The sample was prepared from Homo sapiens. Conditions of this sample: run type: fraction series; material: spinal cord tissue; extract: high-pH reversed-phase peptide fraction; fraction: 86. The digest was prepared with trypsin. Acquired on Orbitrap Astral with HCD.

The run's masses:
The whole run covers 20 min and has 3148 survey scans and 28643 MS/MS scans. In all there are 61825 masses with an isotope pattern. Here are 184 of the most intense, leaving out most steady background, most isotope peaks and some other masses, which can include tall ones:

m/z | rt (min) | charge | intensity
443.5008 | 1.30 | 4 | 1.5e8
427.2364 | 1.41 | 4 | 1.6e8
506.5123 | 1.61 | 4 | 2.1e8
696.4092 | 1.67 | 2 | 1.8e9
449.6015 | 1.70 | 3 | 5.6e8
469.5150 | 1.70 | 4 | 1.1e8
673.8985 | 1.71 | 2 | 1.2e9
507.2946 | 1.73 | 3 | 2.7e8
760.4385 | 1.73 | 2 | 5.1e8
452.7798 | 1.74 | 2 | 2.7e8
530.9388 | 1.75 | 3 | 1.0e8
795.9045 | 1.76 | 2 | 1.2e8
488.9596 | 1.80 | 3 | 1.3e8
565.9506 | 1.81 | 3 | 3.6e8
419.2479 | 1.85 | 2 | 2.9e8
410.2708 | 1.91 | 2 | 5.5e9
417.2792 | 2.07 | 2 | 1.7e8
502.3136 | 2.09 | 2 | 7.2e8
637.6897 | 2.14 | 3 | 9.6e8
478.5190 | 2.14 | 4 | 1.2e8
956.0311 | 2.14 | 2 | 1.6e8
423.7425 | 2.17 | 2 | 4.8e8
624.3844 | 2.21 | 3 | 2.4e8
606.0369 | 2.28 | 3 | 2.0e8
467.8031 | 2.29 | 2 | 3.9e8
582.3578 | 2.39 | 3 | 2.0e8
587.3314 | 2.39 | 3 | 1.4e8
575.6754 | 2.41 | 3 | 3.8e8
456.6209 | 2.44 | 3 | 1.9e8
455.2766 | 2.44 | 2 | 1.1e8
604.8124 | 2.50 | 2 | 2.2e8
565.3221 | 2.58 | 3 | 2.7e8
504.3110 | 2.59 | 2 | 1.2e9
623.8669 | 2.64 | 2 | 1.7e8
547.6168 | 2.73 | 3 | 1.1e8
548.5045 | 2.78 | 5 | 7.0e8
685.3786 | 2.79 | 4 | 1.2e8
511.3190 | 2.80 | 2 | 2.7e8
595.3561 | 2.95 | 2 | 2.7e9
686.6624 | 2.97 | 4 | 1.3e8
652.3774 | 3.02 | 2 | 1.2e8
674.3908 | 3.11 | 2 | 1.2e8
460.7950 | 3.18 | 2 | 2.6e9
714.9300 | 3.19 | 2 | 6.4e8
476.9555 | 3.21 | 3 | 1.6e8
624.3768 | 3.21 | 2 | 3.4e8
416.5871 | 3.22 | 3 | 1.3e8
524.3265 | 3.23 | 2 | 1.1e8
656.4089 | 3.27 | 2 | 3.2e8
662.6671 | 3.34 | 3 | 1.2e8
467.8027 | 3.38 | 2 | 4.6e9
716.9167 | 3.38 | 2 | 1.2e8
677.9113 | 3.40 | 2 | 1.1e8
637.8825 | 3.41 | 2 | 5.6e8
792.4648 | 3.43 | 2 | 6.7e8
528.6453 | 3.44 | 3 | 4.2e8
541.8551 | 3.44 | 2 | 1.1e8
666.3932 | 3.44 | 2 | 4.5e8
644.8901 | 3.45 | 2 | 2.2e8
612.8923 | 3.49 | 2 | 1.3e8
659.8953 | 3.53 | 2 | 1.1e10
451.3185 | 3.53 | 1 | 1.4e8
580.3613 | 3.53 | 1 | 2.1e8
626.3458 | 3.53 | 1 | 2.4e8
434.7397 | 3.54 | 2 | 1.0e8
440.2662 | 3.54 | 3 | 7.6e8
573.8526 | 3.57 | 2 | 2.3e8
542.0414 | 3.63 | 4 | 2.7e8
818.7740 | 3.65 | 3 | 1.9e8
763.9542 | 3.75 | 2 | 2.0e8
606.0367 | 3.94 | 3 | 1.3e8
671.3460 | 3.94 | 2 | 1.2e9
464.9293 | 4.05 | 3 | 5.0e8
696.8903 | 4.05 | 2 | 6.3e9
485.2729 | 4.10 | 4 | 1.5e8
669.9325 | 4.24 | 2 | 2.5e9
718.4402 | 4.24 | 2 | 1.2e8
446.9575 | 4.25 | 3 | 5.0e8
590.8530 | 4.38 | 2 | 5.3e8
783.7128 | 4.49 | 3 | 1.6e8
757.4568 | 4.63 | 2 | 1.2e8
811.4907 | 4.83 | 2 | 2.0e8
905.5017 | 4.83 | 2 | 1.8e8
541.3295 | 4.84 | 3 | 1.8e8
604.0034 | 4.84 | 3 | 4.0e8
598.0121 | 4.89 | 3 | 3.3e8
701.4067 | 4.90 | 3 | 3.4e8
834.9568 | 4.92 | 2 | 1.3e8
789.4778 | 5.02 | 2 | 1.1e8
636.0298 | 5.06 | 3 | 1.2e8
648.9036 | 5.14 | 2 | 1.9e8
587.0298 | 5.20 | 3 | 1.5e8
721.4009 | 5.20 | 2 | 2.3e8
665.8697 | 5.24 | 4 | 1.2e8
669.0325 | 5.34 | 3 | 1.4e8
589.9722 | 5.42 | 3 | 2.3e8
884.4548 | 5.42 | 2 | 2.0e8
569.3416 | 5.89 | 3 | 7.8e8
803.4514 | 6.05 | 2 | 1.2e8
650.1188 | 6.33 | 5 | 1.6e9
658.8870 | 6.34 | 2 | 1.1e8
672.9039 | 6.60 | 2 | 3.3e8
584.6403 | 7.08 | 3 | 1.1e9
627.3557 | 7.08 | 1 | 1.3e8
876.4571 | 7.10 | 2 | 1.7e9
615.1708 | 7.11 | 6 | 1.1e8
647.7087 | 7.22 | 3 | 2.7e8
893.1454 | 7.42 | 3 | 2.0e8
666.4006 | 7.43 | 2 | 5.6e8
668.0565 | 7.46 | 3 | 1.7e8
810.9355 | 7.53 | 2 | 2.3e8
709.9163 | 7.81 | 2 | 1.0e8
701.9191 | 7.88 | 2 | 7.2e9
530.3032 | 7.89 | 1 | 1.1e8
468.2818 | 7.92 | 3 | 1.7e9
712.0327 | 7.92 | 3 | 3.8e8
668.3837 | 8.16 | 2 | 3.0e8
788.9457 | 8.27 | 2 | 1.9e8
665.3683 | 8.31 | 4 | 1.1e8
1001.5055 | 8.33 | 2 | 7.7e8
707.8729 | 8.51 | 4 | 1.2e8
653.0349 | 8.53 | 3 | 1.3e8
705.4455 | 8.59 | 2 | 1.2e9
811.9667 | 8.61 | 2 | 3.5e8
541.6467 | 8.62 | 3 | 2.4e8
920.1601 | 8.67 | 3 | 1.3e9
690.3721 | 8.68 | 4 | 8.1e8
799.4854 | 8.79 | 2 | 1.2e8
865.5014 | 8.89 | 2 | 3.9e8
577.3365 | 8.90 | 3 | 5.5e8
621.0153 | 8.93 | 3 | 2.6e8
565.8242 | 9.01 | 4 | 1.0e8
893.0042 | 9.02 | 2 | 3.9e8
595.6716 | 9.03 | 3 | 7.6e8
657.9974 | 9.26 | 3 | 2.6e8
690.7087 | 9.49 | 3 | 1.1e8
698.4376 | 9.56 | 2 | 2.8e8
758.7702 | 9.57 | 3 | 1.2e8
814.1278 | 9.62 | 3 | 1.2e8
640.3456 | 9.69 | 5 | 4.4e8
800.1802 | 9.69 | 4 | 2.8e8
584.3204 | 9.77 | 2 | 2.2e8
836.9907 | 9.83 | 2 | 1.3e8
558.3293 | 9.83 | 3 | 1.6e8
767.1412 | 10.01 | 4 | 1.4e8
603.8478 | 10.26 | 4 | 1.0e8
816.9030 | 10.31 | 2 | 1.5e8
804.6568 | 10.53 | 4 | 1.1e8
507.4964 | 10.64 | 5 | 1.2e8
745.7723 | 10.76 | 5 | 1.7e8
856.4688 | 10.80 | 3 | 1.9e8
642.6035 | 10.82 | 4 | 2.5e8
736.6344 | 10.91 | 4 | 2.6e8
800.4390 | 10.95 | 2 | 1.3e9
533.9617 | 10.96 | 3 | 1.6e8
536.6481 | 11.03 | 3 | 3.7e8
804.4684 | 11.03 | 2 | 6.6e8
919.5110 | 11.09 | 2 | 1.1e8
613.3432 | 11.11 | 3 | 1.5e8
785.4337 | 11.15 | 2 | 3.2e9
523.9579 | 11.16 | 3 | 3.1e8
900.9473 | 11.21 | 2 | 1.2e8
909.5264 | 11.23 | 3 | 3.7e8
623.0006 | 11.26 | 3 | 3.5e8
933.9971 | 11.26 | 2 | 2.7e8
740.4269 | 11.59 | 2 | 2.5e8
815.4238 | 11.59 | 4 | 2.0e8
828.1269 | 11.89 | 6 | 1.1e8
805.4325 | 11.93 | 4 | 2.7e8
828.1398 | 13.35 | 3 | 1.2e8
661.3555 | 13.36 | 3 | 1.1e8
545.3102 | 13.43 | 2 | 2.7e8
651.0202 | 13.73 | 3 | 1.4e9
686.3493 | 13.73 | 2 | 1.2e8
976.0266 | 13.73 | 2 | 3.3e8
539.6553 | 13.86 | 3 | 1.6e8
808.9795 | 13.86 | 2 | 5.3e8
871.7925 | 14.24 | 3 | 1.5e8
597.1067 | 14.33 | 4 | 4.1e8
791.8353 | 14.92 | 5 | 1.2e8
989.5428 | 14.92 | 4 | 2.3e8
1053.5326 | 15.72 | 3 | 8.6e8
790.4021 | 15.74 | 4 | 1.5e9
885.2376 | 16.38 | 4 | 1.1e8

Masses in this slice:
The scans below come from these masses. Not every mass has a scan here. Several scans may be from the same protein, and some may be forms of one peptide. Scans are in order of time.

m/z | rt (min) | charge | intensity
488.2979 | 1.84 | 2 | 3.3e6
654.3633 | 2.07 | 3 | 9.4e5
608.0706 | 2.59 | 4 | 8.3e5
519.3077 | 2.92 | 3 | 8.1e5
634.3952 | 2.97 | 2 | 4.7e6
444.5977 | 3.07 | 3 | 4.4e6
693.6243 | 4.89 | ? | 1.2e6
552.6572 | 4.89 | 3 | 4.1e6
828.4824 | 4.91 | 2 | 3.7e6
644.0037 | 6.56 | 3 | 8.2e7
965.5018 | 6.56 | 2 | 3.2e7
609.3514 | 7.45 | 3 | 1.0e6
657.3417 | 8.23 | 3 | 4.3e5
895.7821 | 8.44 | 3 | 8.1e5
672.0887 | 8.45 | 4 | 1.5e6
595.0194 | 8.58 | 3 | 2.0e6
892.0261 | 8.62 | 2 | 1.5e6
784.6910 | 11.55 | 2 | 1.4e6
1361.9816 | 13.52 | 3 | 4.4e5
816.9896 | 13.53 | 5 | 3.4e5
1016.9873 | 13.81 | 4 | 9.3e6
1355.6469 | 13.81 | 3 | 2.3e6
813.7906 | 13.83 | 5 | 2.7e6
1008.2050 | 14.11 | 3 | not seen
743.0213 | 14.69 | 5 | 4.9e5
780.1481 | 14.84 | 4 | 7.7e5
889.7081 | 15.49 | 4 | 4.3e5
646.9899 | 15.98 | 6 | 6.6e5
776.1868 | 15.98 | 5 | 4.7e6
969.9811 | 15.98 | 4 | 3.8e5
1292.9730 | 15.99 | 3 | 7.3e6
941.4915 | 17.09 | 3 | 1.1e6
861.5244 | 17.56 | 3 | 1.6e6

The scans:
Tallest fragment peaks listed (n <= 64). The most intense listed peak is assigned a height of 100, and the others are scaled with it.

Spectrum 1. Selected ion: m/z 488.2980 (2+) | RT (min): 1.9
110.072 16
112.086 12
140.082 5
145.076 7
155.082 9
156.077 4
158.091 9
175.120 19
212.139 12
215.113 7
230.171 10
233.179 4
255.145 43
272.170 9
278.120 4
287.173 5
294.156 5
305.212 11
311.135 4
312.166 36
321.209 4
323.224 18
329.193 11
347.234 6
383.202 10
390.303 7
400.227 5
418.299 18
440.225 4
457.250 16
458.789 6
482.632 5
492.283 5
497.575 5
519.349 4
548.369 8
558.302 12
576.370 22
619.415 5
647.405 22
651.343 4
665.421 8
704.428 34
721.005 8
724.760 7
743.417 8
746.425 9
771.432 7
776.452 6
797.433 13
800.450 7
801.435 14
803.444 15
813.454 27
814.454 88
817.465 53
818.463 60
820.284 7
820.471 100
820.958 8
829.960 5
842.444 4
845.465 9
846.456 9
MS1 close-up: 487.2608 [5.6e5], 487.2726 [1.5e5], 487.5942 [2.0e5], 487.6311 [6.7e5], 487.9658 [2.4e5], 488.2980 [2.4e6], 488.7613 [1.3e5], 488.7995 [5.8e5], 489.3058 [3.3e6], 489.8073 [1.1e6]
Peaks accounted for: y1 +R at 175.120 | y2 +P at 272.170 | y3 +G at 329.193 | y4 +A at 400.227 | y5 +G at 457.250 | y6 +T at 558.302 | b1 +(+304.21)-L at 418.299 | b2 +T at 519.349 | b3 +G at 576.370 | b4 +A at 647.405 | b5 +G at 704.428 | y1-NH3 at 158.091 | y2-NH3 at 255.145 | y3-NH3 at 312.166 | y4-NH3 at 383.202 | y5-NH3 at 440.225 | a1 at 390.303 | a3 at 548.369 | a4 at 619.415 | imm R-NH3 at 112.086 | tag ion at 305.212
Putative peptide: (+304.21)-LTGAGPR
How sure: firm, 99%

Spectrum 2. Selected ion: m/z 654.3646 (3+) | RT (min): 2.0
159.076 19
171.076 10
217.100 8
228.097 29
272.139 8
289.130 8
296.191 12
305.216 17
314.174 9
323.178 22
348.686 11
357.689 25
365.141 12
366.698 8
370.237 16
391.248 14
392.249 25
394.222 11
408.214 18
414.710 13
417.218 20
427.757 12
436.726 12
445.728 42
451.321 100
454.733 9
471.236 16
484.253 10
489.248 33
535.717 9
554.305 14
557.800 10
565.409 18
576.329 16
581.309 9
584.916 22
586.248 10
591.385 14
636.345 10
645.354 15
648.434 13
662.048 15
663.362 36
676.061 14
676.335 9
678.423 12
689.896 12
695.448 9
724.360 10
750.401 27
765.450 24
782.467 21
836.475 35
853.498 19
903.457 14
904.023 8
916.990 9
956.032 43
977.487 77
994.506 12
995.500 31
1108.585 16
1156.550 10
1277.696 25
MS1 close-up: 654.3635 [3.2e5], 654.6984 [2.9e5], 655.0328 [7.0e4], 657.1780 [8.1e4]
Peaks accounted for: y1 +K(+304.21) at 451.321 | y3 +SR(+0.98) at 695.448 | y4 +S at 782.467 | y5 +A at 853.498 | b1 +(+304.21)-S at 392.249 | b3 +PS at 576.329 | b4 +S at 663.362 | b5 +S at 750.401 | b8 +TGS at 995.500 | b9 +I at 1108.585 | y2-NH3 at 591.385 | y2-NH3^2 at 296.191 | y3-NH3 at 678.423 | y4-NH3 at 765.450 | y5-NH3 at 836.475 | b4-H2O at 645.354 | b8-H2O at 977.487 | internal TG at 159.076 | tag ion at 305.216
Putative peptide: (+304.21)-SPSSSTGSIASSR(+0.98)K(+304.21)
How sure: good, 90%

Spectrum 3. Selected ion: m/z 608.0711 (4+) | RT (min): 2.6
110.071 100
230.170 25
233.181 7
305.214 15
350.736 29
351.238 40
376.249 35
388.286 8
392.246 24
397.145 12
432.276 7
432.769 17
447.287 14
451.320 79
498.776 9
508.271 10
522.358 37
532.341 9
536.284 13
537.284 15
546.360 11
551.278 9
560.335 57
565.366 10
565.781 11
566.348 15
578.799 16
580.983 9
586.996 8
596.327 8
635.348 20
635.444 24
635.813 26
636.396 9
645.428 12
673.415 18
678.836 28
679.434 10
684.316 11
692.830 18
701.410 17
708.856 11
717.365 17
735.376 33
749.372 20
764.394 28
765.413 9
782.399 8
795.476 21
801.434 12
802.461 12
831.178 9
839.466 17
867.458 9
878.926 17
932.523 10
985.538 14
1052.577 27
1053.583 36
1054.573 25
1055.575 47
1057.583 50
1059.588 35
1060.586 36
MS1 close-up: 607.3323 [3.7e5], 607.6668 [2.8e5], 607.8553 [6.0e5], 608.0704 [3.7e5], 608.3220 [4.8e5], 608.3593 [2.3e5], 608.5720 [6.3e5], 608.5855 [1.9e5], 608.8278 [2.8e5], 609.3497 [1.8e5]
Peaks accounted for: y1 +K(+304.21) at 451.320 | y2 +A at 522.358 | y3 +L at 635.444 | y4 +C(+57.02) at 795.476 | y5 +H at 932.523 | y9^2 at 717.365 | y12^2 +EGH at 878.926 | b1 +(+304.21)-S at 392.246 | b3 +PA at 560.335 | b4 +I at 673.415 | b5 +E at 802.461 | b7^2 +GH at 498.776 | b8^2 +C(+57.02) at 578.799 | b9^2 +N at 635.813 | b10^2 +N at 692.830 | b11^2 +I at 749.372 | y9-NH3^2 at 708.856 | b10-NH3^2 at 684.316 | a3 at 532.341 | a4 at 645.428 | imm H at 110.071 | tag ion at 305.214
Putative peptide: (+304.21)-SPAIEGHC(+57.02)NNIHC(+57.02)LAK(+304.21)
How sure: firm, 99%

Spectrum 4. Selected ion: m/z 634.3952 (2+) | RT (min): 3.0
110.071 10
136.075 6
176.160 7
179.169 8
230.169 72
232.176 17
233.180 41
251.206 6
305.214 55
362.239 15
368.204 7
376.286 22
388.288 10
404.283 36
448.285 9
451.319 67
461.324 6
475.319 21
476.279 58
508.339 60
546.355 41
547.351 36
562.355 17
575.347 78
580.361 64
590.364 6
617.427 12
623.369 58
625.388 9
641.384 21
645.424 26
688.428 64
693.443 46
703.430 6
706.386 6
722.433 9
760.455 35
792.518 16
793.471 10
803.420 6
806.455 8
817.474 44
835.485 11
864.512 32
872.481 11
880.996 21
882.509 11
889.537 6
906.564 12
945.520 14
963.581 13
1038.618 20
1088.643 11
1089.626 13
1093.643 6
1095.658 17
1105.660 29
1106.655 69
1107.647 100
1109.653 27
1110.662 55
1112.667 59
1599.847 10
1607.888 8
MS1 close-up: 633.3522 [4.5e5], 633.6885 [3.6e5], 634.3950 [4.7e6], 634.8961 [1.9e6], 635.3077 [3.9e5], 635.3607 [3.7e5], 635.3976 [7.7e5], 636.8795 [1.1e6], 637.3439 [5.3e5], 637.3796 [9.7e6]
Peaks accounted for: y1 +K(+304.21) at 451.319 | y2 +G at 508.339 | y3 +N(+0.98) at 623.369 | y4 +V at 722.433 | y5 +A at 793.471 | y6 +A at 864.512 | b1 +(+304.21)-V at 404.283 | b2 +A at 475.319 | b3 +A at 546.355 | b4 +V at 645.424 | b5 +N(+0.98) at 760.455 | b6 +G at 817.474 | a1 at 376.286 | a4 at 617.427 | precursor-H2O^2 at 625.388 | tag ion at 305.214
Putative peptide: (+304.21)-VAAVN(+0.98)GK(+304.21)
How sure: firm, 99%

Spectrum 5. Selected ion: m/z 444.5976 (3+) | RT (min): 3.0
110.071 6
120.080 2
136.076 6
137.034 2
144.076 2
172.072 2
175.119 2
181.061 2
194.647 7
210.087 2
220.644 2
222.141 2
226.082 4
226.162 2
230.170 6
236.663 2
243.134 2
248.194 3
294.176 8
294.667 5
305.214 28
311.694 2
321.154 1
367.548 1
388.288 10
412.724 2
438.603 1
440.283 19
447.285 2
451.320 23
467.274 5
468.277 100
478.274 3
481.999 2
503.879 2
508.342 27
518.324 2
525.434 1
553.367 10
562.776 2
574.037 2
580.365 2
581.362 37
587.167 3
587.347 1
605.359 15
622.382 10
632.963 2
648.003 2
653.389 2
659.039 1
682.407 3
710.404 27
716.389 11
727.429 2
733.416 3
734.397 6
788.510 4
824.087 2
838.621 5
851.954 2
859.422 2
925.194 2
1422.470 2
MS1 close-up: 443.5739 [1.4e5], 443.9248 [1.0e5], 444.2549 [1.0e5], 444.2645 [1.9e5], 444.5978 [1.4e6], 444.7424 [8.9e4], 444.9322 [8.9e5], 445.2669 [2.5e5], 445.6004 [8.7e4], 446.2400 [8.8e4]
Peaks accounted for: no assignments
Putative peptide: unidentified

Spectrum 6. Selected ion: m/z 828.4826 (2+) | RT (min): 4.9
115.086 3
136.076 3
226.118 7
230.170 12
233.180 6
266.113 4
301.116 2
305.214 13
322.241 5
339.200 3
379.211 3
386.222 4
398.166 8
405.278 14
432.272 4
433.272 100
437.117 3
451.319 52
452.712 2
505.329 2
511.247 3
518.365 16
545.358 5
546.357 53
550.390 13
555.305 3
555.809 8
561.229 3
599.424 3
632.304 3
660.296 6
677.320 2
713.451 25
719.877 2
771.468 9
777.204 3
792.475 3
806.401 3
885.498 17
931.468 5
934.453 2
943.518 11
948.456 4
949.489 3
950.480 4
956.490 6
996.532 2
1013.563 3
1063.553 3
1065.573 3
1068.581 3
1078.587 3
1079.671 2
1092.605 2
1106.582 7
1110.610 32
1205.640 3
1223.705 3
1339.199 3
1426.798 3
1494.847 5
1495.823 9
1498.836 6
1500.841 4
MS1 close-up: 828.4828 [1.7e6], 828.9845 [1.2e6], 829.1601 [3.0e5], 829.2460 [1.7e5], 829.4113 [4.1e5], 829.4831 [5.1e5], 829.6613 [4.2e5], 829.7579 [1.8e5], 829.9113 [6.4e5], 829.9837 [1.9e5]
Peaks accounted for: y1 +K(+304.21) at 451.319 | y2 +V at 550.390 | y3 +Y at 713.451 | y5 +GD at 885.498 | y6 +Q at 1013.563 | y7 +P at 1110.610 | y7^2 at 555.809 | y8 +L at 1223.705 | b1 +(+304.21)-Q at 433.272 | b2 +L at 546.357 | b4 +PQ at 771.468 | b6 +GD at 943.518 | b7 +Y at 1106.582 | b8 +V at 1205.640 | y6-NH3 at 996.532 | y7-H2O at 1092.605 | a1 at 405.278 | a2 at 518.365 | a7 at 1078.587 | internal PQ at 226.118 | internal QGD at 301.116 | internal LPQ at 339.200 | internal PQGD at 398.166 | internal PQGDY at 561.229 | internal PQGDYV at 660.296 | imm Y at 136.076 | tag ion at 305.214
Putative peptide: (+304.21)-QLPQGDYVK(+304.21)
How sure: firm, 99%

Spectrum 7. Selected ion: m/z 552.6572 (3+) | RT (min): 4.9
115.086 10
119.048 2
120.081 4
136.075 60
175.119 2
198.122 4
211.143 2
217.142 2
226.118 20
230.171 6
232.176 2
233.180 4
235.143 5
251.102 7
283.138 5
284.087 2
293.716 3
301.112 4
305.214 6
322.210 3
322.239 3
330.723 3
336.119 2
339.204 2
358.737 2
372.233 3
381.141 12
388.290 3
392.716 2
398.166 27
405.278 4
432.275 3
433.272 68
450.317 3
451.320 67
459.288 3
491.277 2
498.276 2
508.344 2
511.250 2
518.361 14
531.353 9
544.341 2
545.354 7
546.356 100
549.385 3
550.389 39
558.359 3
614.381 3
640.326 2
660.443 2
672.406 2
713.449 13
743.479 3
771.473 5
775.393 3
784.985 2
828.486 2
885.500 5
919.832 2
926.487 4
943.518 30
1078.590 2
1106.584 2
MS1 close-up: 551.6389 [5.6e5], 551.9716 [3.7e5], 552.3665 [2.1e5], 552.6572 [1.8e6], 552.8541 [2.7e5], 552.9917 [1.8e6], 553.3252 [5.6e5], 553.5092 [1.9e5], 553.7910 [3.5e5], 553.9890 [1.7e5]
Same neutral mass as scan 6, in a different charge state and at about the same time. Recurring here: scan 6's b2, b4, b6, b7, y1, y2, y3 and y5.
Peaks accounted for: y1 +K(+304.21) at 451.320 | y2 +V at 550.389 | y3 +Y at 713.449 | y5 +GD at 885.500 | b1 +(+304.21)-Q at 433.272 | b2 +L at 546.356 | b4 +PQ at 771.473 | b5 +G at 828.486 | b6 +D at 943.518 | b7 +Y at 1106.584 | y6-H2O^2 at 498.276 | b6-NH3 at 926.487 | a1 at 405.278 | a2 at 518.361 | a7 at 1078.590 | internal PQ-CO at 198.122 | internal LP at 211.143 | internal PQ at 226.118 | internal PQG at 283.138 | internal QGD at 301.112 | internal GDY at 336.119 | internal LPQ at 339.204 | internal PQGD at 398.166 | imm Y at 136.075 | tag ion at 305.214
Putative peptide: (+304.21)-QLPQGDYVK(+304.21)
How sure: firm, 99%

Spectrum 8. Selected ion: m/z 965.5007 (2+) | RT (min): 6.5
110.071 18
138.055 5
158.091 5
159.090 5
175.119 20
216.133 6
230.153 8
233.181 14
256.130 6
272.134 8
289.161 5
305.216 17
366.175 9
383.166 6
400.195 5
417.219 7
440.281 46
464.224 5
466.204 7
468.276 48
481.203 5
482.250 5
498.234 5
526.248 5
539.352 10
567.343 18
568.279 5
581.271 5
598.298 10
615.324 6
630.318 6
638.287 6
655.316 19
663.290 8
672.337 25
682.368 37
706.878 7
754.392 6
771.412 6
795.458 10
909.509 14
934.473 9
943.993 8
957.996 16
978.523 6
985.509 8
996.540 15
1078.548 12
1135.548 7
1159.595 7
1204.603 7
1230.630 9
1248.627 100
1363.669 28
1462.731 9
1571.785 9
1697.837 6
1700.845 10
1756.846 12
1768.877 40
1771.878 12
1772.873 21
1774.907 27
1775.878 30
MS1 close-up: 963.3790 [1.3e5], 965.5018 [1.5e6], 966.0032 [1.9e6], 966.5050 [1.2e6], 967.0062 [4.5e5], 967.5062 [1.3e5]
Peaks accounted for: y1 +R at 175.119 | y2 +N at 289.161 | y3 +Q at 417.219 | y5 +PT at 615.324 | y6 +G at 672.337 | y7 +V at 771.412 | y8 +Y at 934.473 | y10 +GS at 1078.548 | y11 +G at 1135.548 | y11^2 at 568.279 | y12 +L at 1248.627 | y13 +D at 1363.669 | y14 +V at 1462.731 | b1 +(+304.21)-Y at 468.276 | b2 +V at 567.343 | b3 +D at 682.368 | b4 +L at 795.458 | b6 +GG at 909.509 | b7 +S at 996.540 | b8 +Y at 1159.595 | y1-NH3 at 158.091 | y2-NH3 at 272.134 | y3-NH3 at 400.195 | y5-NH3 at 598.298 | y6-NH3 at 655.316 | y7-NH3 at 754.392 | y12-H2O at 1230.630 | b7-H2O at 978.523 | a1 at 440.281 | a2 at 539.352 | internal GPT at 256.130 | tag ion at 305.216
Putative peptide: (+304.21)-YVDLGGSYVGPTQNR
How sure: firm, 99%

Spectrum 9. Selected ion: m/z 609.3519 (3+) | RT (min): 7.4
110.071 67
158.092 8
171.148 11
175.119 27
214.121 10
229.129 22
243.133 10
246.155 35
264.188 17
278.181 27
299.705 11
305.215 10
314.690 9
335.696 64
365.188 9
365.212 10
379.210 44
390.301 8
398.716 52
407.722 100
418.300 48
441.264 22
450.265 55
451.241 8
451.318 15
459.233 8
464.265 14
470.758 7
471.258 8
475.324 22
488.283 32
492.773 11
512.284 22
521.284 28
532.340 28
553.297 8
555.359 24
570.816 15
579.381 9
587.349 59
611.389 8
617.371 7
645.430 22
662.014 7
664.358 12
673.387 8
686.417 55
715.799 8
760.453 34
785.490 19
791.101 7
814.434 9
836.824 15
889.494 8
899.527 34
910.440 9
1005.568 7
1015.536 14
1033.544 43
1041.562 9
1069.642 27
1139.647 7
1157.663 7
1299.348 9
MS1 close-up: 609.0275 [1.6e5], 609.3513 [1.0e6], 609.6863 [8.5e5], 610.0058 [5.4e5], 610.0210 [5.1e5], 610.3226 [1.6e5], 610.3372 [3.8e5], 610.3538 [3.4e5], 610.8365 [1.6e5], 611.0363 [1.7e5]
Peaks accounted for: y1 +R at 175.119 | y2 +A at 246.155 | y4 +LE at 488.283 | y5 +V at 587.349 | y6 +V at 686.417 | y7 +V at 785.490 | y8 +N at 899.527 | y8^2 at 450.265 | y10 +GL at 1069.642 | b1 +(+304.21)-L at 418.300 | b2 +H at 555.359 | b2^2 at 278.181 | b3^2 +D at 335.696 | b4^2 +S at 379.210 | b5 +G at 814.434 | b5^2 at 407.722 | b6^2 +L at 464.265 | b7 +N at 1041.562 | b7^2 at 521.284 | b8^2 +V at 570.816 | y1-NH3 at 158.092 | y2-NH3 at 229.129 | y4-NH3 at 471.258 | y8-H2O^2 at 441.264 | y11-NH3 at 1139.647 | b5-H2O^2 at 398.716 | b7-H2O^2 at 512.284 | a1 at 390.301 | internal LE at 243.133 | imm H at 110.071 | tag ion at 305.215
Putative peptide: (+304.21)-LHDSGLNVVVLEAR
How sure: firm, 99%

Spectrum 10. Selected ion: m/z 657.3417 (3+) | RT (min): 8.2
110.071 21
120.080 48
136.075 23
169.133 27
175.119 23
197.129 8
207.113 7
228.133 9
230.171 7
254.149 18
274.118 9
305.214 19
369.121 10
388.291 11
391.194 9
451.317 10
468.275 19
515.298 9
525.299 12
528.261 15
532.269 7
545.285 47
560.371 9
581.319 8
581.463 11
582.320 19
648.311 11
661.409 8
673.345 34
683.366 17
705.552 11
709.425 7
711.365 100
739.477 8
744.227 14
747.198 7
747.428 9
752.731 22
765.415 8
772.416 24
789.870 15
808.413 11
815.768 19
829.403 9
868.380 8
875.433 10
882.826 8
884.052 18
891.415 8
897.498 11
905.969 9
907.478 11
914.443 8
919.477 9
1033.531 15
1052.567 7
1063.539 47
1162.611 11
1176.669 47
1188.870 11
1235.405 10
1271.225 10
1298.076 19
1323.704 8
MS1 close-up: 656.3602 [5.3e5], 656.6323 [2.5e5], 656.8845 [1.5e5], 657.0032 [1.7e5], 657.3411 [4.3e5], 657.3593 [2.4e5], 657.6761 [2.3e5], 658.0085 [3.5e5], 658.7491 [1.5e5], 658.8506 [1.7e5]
Peaks accounted for: y1 +R at 175.119 | y4 +PC(+57.02)L at 545.285 | y5 +Q at 673.345 | y6 +V at 772.416 | y7 +F at 919.477 | y9 +GS at 1063.539 | y9^2 at 532.269 | y10 +V at 1162.611 | b1 +(+304.21)-Y at 468.275 | b2 +G at 525.299 | b3 +G at 582.320 | b4 +E at 711.365 | b5 +P at 808.413 | b6 +V at 907.478 | y4-NH3 at 528.261 | b8-H2O at 1033.531 | a4 at 683.366 | internal PV-CO at 169.133 | internal PV at 197.129 | internal VQ at 228.133 | internal PVG at 254.149 | imm F at 120.080 | imm Y at 136.075 | tag ion at 305.214
Putative peptide: (+304.21)-YGGEPVGSFVQPC(+57.02)LR
How sure: firm, 99%

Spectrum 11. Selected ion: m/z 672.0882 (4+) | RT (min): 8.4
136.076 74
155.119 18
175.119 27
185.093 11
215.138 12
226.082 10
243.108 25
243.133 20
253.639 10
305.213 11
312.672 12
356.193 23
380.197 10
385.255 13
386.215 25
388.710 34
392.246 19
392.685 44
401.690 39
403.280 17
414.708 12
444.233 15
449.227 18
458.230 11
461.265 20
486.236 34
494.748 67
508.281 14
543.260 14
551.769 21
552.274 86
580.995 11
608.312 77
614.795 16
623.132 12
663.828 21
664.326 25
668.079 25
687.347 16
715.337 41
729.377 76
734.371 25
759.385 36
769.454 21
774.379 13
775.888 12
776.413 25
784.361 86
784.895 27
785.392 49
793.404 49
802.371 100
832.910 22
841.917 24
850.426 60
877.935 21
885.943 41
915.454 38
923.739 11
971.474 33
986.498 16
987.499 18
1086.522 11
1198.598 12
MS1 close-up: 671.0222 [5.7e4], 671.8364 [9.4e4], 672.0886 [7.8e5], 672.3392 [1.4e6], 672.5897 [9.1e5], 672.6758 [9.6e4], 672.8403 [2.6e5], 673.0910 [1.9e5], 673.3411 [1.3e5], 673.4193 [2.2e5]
Peaks accounted for: y1 +R at 175.119 | y3 +PN at 386.215 | y6 +FSR at 776.413 | y6^2 at 388.710 | y8^2 +PD at 494.748 | y9^2 +N at 551.769 | y10^2 +L at 608.312 | y12^2 +LE at 729.377 | y13^2 +Q at 793.404 | y14^2 +N at 850.426 | y15^2 +A at 885.943 | b1 +(+304.21)-S at 392.246 | b2 +C(+57.02) at 552.274 | b3 +Y at 715.337 | b4 +S at 802.371 | b5 +L at 915.454 | b6 +A at 986.498 | y6-NH3 at 759.385 | y6-NH3^2 at 380.197 | y8-NH3 at 971.474 | y8-NH3^2 at 486.236 | y9-NH3^2 at 543.260 | y10-NH3 at 1198.598 | y11-H2O^2 at 663.828 | y11-NH3^2 at 664.326 | y13-NH3^2 at 784.895 | y14-NH3^2 at 841.917 | b4-H2O at 784.361 | a3 at 687.347 | a4 at 774.379 | internal LE-CO at 215.138 | internal NQ at 243.108 | internal LE at 243.133 | internal NQL at 356.193 | imm Y at 136.076 | tag ion at 305.213 | y13-NH3^2 iso1 at 785.392 | b6 iso1 at 987.499
Putative peptide: (+304.21)-SC(+57.02)YSLANQLELNPDFSRPNR
How sure: firm, 99%

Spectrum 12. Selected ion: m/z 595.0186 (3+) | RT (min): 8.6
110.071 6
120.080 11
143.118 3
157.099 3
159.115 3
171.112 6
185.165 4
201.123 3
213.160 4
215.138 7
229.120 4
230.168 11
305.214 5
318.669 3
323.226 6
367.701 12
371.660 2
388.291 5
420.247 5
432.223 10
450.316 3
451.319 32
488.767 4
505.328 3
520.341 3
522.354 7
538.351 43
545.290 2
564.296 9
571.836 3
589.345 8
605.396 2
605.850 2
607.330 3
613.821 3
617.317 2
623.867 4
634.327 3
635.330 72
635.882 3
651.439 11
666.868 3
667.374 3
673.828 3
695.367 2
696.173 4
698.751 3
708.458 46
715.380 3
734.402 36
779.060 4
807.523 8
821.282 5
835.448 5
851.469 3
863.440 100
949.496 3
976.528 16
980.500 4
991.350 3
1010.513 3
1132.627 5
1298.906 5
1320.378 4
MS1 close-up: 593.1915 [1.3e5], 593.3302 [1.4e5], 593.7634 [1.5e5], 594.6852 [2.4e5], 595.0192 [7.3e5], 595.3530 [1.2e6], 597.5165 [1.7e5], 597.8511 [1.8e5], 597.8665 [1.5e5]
Peaks accounted for: y1 +K(+304.21) at 451.319 | y2 +S at 538.351 | y3 +L at 651.439 | y4 +G at 708.458 | y5 +V at 807.523 | b1 +(+304.21)-D at 420.247 | b3 +GS at 564.296 | b4 +A at 635.330 | b5 +V at 734.402 | b6 +E at 863.440 | b7 +I at 976.528 | b9 +VG at 1132.627 | y2-H2O at 520.341 | b4-H2O at 617.317 | a6 at 835.448 | precursor-NH3^3 at 589.345 | internal AV-CO at 143.118 | internal AV at 171.112 | internal IV-CO at 185.165 | internal LS at 201.123 | internal IV at 213.160 | internal VE at 229.120 | tag ion at 305.214
Putative peptide: (+304.21)-DGSAVEIVGLSK(+304.21)
How sure: firm, 99%

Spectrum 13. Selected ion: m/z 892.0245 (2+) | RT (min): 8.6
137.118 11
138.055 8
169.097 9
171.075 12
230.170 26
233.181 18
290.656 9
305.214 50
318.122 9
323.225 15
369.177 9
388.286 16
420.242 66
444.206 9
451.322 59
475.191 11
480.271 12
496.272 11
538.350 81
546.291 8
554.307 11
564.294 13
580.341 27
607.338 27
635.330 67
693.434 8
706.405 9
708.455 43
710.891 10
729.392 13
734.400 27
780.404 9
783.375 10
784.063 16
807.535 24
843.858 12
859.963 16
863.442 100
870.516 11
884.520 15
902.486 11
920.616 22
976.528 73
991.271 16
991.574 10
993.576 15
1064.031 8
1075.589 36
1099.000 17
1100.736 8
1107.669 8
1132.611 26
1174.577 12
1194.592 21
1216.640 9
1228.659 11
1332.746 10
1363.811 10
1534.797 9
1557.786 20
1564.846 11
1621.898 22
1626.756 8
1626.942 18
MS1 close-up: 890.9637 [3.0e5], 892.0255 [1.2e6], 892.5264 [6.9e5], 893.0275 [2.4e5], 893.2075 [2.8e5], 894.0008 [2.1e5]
Same neutral mass as scan 12, at another charge and at about the same time. Recurring here: that scan's b5, b6, b7, b9, y1, y2, y4 and y5.
Peaks accounted for: y1 +K(+304.21) at 451.322 | y2 +S at 538.350 | y4 +GL at 708.455 | y5 +V at 807.535 | y6 +I at 920.616 | y11 at 1363.811 | b1 +(+304.21)-D at 420.242 | b3 +GS at 564.294 | b4 +A at 635.330 | b5 +V at 734.400 | b6 +E at 863.442 | b7 +I at 976.528 | b8 +V at 1075.589 | b9 +G at 1132.611 | b11 +LS at 1332.746 | b3-H2O at 546.291 | a4 at 607.338 | a5 at 706.405 | tag ion at 305.214
Putative peptide: (+304.21)-DGSAVEIVGLSK(+304.21)
How sure: firm, 99%

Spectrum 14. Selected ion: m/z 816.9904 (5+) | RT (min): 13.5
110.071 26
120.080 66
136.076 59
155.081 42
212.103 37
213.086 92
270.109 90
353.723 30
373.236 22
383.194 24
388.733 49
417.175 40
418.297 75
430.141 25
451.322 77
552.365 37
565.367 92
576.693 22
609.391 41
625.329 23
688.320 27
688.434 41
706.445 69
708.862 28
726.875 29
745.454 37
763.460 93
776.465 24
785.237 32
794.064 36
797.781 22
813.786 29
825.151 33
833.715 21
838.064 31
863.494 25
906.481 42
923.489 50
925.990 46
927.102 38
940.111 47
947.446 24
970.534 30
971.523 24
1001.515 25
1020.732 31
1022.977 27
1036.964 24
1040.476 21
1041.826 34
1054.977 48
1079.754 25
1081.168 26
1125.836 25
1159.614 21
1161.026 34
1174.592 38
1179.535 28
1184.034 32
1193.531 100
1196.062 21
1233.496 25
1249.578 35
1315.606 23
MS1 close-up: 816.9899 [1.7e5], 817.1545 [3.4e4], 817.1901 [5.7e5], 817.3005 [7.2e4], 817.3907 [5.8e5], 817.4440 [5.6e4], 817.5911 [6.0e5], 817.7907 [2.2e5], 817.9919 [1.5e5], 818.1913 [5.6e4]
Peaks accounted for: y1 +K(+304.21) at 451.322 | y2 +T at 552.365 | y3 +G at 609.391 | y4 +P at 706.445 | y4^2 at 353.723 | y5 +G at 763.460 | y6 +C(+57.02) at 923.489 | y11^2 at 726.875 | y20^3 at 833.715 | b1 +(+304.21)-L at 418.297 | b2 +F at 565.367 | b4 +PN at 776.465 | b5 +S at 863.494 | b19^2 at 1249.578 | y4-H2O at 688.434 | y5-H2O at 745.454 | y5-H2O^2 at 373.236 | y6-NH3 at 906.481 | b18-H2O^2 at 1184.034 | internal GP at 155.081 | internal PN at 212.103 | internal PD at 213.086 | internal GPD at 270.109 | internal GPDI at 383.194 | internal FGPD at 417.175 | imm H at 110.071 | imm F at 120.080 | imm Y at 136.076
Putative peptide: (+304.21)-LFPNSLDQTDM(+15.99)HGDSEYNIMFGPDIC(+57.02)GPGTK(+304.21)
How sure: fair, 80%
Runners-up: (+304.21)-LFPNSLDQTDMHGDSEYNIM(+15.99)FGPDIC(+57.02)GPGTK(+304.21) (speculative, 10%)
The doubt is over which residue is modified.

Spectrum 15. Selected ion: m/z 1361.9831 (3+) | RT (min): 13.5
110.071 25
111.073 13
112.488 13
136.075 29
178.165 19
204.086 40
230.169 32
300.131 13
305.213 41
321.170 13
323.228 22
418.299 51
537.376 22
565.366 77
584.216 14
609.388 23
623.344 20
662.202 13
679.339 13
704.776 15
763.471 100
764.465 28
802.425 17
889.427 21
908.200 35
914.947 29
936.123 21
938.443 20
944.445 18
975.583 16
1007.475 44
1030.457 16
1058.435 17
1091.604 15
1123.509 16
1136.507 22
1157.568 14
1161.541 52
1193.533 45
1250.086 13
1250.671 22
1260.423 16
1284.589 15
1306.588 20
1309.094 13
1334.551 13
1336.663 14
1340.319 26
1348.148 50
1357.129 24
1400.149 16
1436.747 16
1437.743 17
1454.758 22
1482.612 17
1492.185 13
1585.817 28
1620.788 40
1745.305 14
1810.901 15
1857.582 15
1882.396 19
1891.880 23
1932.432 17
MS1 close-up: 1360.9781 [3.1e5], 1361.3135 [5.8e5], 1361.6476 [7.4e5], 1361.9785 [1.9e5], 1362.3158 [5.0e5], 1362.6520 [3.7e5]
Peaks accounted for: y3 +GTK(+304.21) at 609.388 | y14 at 1810.901 | y20^2 at 1250.086 | b1 +(+304.21)-L at 418.299 | b2 +F at 565.366 | b7 at 1091.604 | b14 at 1891.880 | b20-NH3^2 at 1306.588 | a2 at 537.376 | imm H at 110.071 | imm Y at 136.075 | tag ion at 305.213
Putative peptide: (+304.21)-LFPNSLDQTDM(+15.99)HGDSEYNIMFGPDIC(+57.02)GPGTK(+304.21) as its M+3 isotope
How sure: tentative, 45%
Runners-up: (+304.21)-LFPNSLDQTDMHGDSEYNIM(+15.99)FGPDIC(+57.02)GPGTK(+304.21) as its M+3 isotope (speculative, 20%)
The doubt is over which residue is modified.

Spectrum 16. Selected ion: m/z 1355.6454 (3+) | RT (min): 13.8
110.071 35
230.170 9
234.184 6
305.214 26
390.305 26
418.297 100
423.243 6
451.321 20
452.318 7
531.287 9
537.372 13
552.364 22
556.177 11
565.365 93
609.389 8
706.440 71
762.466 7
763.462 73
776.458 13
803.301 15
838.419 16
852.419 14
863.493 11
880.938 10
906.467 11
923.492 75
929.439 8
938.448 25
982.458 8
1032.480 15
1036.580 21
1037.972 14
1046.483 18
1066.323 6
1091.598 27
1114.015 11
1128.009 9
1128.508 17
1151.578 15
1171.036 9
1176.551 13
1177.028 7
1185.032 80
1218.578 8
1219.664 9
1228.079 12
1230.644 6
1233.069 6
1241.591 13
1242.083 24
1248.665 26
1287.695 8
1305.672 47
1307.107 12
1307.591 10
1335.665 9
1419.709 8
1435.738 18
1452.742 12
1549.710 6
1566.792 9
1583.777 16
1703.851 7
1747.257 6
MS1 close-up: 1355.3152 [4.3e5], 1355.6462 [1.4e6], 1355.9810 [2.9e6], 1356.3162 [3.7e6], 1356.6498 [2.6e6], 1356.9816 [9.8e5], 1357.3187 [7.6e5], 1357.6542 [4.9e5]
Peaks accounted for: y1 +K(+304.21) at 451.321 | y2 +T at 552.364 | y3 +G at 609.389 | y4 +P at 706.440 | y5 +G at 763.462 | y6 +C(+57.02) at 923.492 | y7 +I at 1036.580 | y9 +PD at 1248.665 | y10 +G at 1305.672 | y11 +F at 1452.742 | y12 +M at 1583.777 | b1 +(+304.21)-L at 418.297 | b2 +F at 565.365 | b4 +PN at 776.458 | b5 +S at 863.493 | b7 +LD at 1091.598 | b8 +Q at 1219.664 | b10 +TD at 1435.738 | b11 +M at 1566.792 | b12 +H at 1703.851 | b12^2 at 852.419 | b13^2 +G at 880.938 | b14^2 +D at 938.448 | b16^2 +SE at 1046.483 | b17^2 +Y at 1128.009 | b18^2 +N at 1185.032 | b19^2 +I at 1241.591 | b20^2 +M at 1307.107 | y6-NH3 at 906.467 | y9-H2O at 1230.644 | b14-H2O^2 at 929.439 | b16-NH3^2 at 1037.972 | b19-NH3^2 at 1233.069 | a1 at 390.305 | a2 at 537.372 | imm H at 110.071 | tag ion at 305.214 | b17^2 iso1 at 1128.508 | b19^2 iso1 at 1242.083
Putative peptide: (+304.21)-LFPNSLDQTDMHGDSEYNIMFGPDIC(+57.02)GPGTK(+304.21)
How sure: firm, 99%

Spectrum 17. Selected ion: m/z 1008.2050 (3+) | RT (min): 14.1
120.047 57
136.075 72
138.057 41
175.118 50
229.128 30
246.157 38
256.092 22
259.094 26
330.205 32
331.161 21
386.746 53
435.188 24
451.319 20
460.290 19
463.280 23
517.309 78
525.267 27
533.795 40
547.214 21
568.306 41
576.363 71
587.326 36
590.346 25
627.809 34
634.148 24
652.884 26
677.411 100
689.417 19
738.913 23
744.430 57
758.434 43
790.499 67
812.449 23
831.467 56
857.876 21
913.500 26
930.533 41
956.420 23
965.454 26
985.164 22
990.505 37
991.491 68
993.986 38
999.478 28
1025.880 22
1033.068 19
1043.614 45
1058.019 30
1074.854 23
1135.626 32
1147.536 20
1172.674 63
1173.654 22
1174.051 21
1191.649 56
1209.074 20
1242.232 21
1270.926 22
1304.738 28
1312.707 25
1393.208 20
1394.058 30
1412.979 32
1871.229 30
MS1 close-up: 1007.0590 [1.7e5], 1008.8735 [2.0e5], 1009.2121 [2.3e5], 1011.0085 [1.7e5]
Peaks accounted for: y1 +R at 175.118 | y2 +A at 246.157 | y4 +TI at 460.290 | y5 +G at 517.309 | y7 +NL at 744.430 | y8 +S at 831.467 | y9 +V at 930.533 | y10 +L at 1043.614 | y11 +E at 1172.674 | b2 +(+304.21)-GT at 463.280 | b3 +I at 576.363 | b4 +T at 677.411 | b5 +I at 790.499 | b9 at 1191.649 | b10 +I at 1304.738 | y2-NH3 at 229.128 | y9-NH3 at 913.500 | b9-H2O at 1173.654
Putative peptide: (+304.21)-GTITIQDTGIGMTQEELVSNLGTIAR
How sure: firm, 99%

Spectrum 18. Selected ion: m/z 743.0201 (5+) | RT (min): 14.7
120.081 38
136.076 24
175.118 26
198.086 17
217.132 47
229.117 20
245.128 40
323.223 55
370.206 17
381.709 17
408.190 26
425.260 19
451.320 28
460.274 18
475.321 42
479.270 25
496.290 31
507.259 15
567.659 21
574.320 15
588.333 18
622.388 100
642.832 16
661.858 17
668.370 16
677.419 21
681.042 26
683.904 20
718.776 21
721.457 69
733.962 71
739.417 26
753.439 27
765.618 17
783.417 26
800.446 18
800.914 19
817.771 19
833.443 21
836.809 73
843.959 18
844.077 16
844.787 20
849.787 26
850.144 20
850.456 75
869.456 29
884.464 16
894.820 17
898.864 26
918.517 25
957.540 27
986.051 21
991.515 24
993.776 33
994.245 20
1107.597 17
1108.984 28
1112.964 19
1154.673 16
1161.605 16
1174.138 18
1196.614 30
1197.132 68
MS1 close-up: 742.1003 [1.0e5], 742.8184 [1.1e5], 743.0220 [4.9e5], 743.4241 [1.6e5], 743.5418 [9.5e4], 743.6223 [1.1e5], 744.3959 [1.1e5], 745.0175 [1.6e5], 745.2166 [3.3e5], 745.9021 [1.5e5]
Peaks accounted for: no assignments
Putative peptide: none found

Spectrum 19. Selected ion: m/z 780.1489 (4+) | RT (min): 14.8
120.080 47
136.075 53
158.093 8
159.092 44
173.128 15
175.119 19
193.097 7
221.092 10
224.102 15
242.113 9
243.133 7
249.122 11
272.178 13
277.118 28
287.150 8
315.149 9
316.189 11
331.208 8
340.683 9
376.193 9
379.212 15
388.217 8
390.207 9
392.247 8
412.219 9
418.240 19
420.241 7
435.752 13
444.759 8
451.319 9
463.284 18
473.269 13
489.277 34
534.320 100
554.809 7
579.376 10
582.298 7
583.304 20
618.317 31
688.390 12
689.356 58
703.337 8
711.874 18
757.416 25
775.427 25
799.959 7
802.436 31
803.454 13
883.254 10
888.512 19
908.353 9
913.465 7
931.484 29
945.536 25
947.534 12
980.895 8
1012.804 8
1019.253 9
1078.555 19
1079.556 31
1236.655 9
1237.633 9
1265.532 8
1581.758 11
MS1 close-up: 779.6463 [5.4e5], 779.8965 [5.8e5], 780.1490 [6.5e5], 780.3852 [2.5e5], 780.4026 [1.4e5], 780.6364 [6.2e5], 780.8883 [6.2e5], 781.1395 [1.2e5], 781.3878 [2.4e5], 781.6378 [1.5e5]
Peaks accounted for: y1 +R at 175.119 | y3 +GV at 331.208 | y4 +S at 418.240 | y5 +A at 489.277 | y6 +E at 618.317 | y7 +A at 689.356 | y8 +I at 802.436 | y9 +E at 931.484 | y10 +F at 1078.555 | b1 +(+304.21)-S at 392.247 | b2 +A at 463.284 | b3 +A at 534.320 | b5 +PG at 688.390 | b6 +S at 775.427 | b7 +L at 888.512 | b8 +G at 945.536 | b10 +YQ at 1236.655 | y1-NH3 at 158.093 | y9-H2O at 913.465 | b6-H2O at 757.416 | internal GY-CO at 193.097 | internal GY at 221.092 | internal PGS-H2O at 224.102 | internal PGS at 242.113 | internal EI at 243.133 | internal FE-CO at 249.122 | internal FE at 277.118 | internal PGSLG at 412.219 | imm F at 120.080 | imm Y at 136.075 | imm W at 159.092 | y10 iso1 at 1079.556
Putative peptide: (+304.21)-SAAPGSLGYQWLSDGSGVFEIAEASGVR as its M+2 isotope
How sure: firm, 99%

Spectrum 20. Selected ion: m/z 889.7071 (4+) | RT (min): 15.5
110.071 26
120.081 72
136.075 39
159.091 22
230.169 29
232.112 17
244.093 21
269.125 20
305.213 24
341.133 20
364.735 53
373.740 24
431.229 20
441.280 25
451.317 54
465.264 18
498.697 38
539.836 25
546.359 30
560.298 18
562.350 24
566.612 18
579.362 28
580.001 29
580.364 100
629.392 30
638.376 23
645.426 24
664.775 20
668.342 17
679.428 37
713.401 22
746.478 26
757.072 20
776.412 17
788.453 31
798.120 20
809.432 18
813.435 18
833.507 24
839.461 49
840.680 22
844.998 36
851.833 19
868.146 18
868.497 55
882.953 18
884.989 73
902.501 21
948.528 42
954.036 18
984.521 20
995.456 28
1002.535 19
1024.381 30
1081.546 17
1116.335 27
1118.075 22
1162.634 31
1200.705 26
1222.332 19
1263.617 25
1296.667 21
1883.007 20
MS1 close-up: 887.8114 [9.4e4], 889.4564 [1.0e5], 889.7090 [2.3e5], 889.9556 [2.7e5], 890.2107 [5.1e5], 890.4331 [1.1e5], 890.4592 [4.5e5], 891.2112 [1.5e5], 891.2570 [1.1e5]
Peaks accounted for: y1 +K(+304.21) at 451.317 | y2 +E at 580.364 | y3 +V at 679.428 | y4 +C(+57.02) at 839.461 | y5 +Y at 1002.535 | b3 +(+304.21)-AGL at 546.359 | b5 +TV at 746.478 | b6 +S at 833.507 | b7 +D at 948.528 | b9 +VD at 1162.634 | y2-H2O at 562.350 | y5-H2O at 984.521 | b4-H2O at 629.392 | imm F at 120.081 | imm Y at 136.075 | tag ion at 305.213
Putative peptide: (+304.21)-AGLTVSDVDIFEINEAFASQAAYC(+57.02)VEK(+304.21)
How sure: good, 90%

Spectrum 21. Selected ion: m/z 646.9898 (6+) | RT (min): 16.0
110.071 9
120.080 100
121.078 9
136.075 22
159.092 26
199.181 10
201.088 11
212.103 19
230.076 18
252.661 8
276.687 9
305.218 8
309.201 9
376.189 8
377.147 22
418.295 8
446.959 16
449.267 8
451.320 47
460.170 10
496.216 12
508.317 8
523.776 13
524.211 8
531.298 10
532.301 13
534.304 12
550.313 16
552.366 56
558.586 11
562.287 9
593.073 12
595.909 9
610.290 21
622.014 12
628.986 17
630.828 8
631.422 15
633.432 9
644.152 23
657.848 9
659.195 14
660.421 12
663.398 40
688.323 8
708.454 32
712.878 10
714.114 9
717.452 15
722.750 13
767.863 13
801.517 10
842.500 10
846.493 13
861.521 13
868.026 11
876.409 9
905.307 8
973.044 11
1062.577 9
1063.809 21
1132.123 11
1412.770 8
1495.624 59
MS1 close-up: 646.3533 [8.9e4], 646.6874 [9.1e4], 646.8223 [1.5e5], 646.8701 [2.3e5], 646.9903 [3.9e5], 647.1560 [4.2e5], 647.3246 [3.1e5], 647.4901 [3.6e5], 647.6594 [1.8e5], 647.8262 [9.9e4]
Peaks accounted for: y1 +K(+304.21) at 451.320 | y2 +T at 552.366 | y2^2 at 276.687 | y4 +GV at 708.454 | b2 +(+304.21)-SG at 449.267 | b3 +T at 550.313 | b4 +I at 663.398 | b10 at 1412.770 | y10-H2O^2 at 712.878 | b3-H2O at 532.301 | precursor-NH3^6 at 644.152 | internal EA at 201.088 | internal DN at 230.076 | internal IFD at 376.189 | internal FDN at 377.147 | internal TNDE at 460.170 | internal FDNF at 524.211 | imm F at 120.080 | imm Y at 136.075 | imm W at 159.092
Putative peptide: (+304.21)-SGTIFDNFLITNDEAYAEEFGNETWGVTK(+304.21)
How sure: good, 90%

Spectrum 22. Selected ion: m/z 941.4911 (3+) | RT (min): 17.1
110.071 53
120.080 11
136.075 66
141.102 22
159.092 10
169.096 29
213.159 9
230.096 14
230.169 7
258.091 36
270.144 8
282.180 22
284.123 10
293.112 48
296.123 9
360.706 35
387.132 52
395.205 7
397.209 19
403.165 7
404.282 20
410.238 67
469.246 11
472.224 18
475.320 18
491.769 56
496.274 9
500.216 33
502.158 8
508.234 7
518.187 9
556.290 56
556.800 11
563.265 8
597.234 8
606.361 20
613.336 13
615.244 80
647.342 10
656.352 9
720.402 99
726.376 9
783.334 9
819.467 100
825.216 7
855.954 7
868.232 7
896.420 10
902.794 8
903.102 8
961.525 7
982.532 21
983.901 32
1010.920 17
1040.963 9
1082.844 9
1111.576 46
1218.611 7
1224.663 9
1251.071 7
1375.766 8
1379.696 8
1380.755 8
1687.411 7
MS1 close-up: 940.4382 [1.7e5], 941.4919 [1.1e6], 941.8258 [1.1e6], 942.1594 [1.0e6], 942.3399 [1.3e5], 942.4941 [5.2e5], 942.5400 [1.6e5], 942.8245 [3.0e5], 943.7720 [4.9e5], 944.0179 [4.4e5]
Peaks accounted for: b1 +(+304.21)-V at 404.282 | b2 +A at 475.320 | b3 +M at 606.361 | b4 +N at 720.402 | b5 +V at 819.467 | b6 +Y at 982.532 | b7 +E at 1111.576 | b8 +L at 1224.663 | internal PAL at 282.180 | internal DPA at 284.123 | internal PC(+57.02)E at 387.132 | internal IDPA at 397.209 | internal C(+57.02)EI at 403.165 | internal LPC(+57.02)E at 500.216 | internal C(+57.02)EID at 518.187 | internal PC(+57.02)EID at 615.244 | imm Y at 136.075
Putative peptide: (+304.21)-VAMNVYELSSAAGLPC(+57.02)EIDPALVV
How sure: good, 90%

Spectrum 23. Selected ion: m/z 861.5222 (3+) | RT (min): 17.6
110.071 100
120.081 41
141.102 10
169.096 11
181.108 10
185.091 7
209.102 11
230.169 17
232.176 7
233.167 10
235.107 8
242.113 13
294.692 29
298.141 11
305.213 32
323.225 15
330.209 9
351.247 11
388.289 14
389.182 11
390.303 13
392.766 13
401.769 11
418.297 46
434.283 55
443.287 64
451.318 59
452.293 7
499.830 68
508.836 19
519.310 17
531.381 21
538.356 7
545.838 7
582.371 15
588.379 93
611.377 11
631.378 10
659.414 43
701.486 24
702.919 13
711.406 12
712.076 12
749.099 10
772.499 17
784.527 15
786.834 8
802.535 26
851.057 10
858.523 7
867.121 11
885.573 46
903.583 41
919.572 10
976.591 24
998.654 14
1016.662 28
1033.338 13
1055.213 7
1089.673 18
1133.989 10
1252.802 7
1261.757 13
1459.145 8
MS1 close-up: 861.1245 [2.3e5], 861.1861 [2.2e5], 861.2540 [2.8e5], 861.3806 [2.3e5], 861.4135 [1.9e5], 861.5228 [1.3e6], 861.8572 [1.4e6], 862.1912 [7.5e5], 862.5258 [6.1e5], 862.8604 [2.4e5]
Peaks accounted for: y1 +K(+304.21) at 451.318 | y2 +H at 588.379 | y2^2 at 294.692 | y3 +A at 659.414 | y3^2 at 330.209 | y4 +L at 772.499 | y5 +F at 919.572 | y6 +G at 976.591 | y7 +L at 1089.673 | y9 +TA at 1261.757 | y9^2 at 631.378 | b1 +(+304.21)-L at 418.297 | b2 +I at 531.381 | b4 +GL at 701.486 | b5 +T at 802.535 | b6 +T at 903.583 | b7 +I at 1016.662 | b5-H2O at 784.527 | b6-H2O at 885.573 | b7-H2O at 998.654 | a1 at 390.303 | internal AH-CO at 181.108 | internal AH at 209.102 | internal FS at 235.107 | imm H at 110.071 | imm F at 120.081 | tag ion at 305.213
Putative peptide: (+304.21)-LIGLTTIFSATALGFLAHK(+304.21)
How sure: firm, 99%

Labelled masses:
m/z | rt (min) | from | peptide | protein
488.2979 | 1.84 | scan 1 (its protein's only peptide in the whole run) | (+304.21)-LTGAGPR | CARNS1 (rests on one peptide)
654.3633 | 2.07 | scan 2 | (+304.21)-SPSSSTGSIASSR(+0.98)K(+304.21) | ADAM22
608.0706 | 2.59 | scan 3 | (+304.21)-SPAIEGHC(+57.02)NNIHC(+57.02)LAK(+304.21) | NCKAP1
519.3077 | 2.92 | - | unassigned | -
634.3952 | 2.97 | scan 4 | (+304.21)-VAAVN(+0.98)GK(+304.21) | NCAM2
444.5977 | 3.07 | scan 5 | unassigned | -
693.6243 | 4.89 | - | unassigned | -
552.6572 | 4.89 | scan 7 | (+304.21)-QLPQGDYVK(+304.21) | ADAM22
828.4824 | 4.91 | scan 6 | (+304.21)-QLPQGDYVK(+304.21) | ADAM22
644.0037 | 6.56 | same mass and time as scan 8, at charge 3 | (+304.21)-YVDLGGSYVGPTQNR | MAOB
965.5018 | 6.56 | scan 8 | (+304.21)-YVDLGGSYVGPTQNR | MAOB
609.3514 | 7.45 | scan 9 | (+304.21)-LHDSGLNVVVLEAR | MAOB
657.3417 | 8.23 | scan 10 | (+304.21)-YGGEPVGSFVQPC(+57.02)LR | AGL
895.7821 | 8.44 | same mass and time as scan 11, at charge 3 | (+304.21)-SC(+57.02)YSLANQLELNPDFSRPNR | AGL
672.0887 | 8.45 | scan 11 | (+304.21)-SC(+57.02)YSLANQLELNPDFSRPNR | AGL
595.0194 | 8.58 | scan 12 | (+304.21)-DGSAVEIVGLSK(+304.21) | AGL
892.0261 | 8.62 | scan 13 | (+304.21)-DGSAVEIVGLSK(+304.21) | AGL
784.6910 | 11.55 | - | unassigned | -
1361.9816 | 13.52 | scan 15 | (+304.21)-LFPNSLDQTDM(+15.99)HGDSEYNIMFGPDIC(+57.02)GPGTK(+304.21) as its M+3 isotope (only a guess) | CALR, if the peptide is right
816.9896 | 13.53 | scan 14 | (+304.21)-LFPNSLDQTDM(+15.99)HGDSEYNIMFGPDIC(+57.02)GPGTK(+304.21) (site uncertain) | CALR
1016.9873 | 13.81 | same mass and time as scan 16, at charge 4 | (+304.21)-LFPNSLDQTDMHGDSEYNIMFGPDIC(+57.02)GPGTK(+304.21) | CALR
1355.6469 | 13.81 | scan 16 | (+304.21)-LFPNSLDQTDMHGDSEYNIMFGPDIC(+57.02)GPGTK(+304.21) | CALR
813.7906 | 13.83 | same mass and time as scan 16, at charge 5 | (+304.21)-LFPNSLDQTDMHGDSEYNIMFGPDIC(+57.02)GPGTK(+304.21) | CALR
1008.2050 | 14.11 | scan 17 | (+304.21)-GTITIQDTGIGMTQEELVSNLGTIAR | TRAP1
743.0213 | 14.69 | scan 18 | unassigned | -
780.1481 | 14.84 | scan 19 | (+304.21)-SAAPGSLGYQWLSDGSGVFEIAEASGVR as its M+2 isotope | TRAP1
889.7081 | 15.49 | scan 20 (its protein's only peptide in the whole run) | (+304.21)-AGLTVSDVDIFEINEAFASQAAYC(+57.02)VEK(+304.21) | ACAA1 (rests on one peptide)
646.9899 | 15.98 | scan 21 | (+304.21)-SGTIFDNFLITNDEAYAEEFGNETWGVTK(+304.21) | CALR
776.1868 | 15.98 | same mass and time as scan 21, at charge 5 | (+304.21)-SGTIFDNFLITNDEAYAEEFGNETWGVTK(+304.21) | CALR
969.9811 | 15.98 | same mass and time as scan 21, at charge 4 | (+304.21)-SGTIFDNFLITNDEAYAEEFGNETWGVTK(+304.21) | CALR
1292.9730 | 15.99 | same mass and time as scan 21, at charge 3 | (+304.21)-SGTIFDNFLITNDEAYAEEFGNETWGVTK(+304.21) | CALR
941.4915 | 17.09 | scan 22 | (+304.21)-VAMNVYELSSAAGLPC(+57.02)EIDPALVV | NCKAP1
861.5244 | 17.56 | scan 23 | (+304.21)-LIGLTTIFSATALGFLAHK(+304.21) | MAOB

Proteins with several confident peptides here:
- Scans 2, 6 and 7: 2 peptides of Disintegrin and metalloproteinase domain-containing protein 22 (ADAM22, Q9P0K1). These scans cover residues 768-776 and 866-879 of its 906 residues.
- Scans 3 and 22: 2 peptides of Nck-associated protein 1 (NCKAP1, Q9Y2A7). These scans cover residues 954-977 and 1019-1034 of its 1128 residues.
- Scans 8, 9 and 23: 3 peptides of Amine oxidase [flavin-containing] B (MAOB, P27338). These scans cover residues 23-36, 53-67 and 495-513 of its 520 residues.
- Scans 10, 11, 12 and 13: 3 peptides of Glycogen debranching enzyme (AGL, P35573). These scans cover residues 171-190, 596-610 and 1280-1291 of its 1532 residues.
- Scans 14, 16 and 21: 2 peptides of Calreticulin (CALR, P27797). These scans cover residues 112-142 and 323-351 of its 417 residues. Scan 15 may belong here too.
- Scans 17 and 19: 2 peptides of Heat shock protein 75 kDa, mitochondrial (TRAP1, Q12931). These scans cover residues 152-177 and 221-248 of its 704 residues.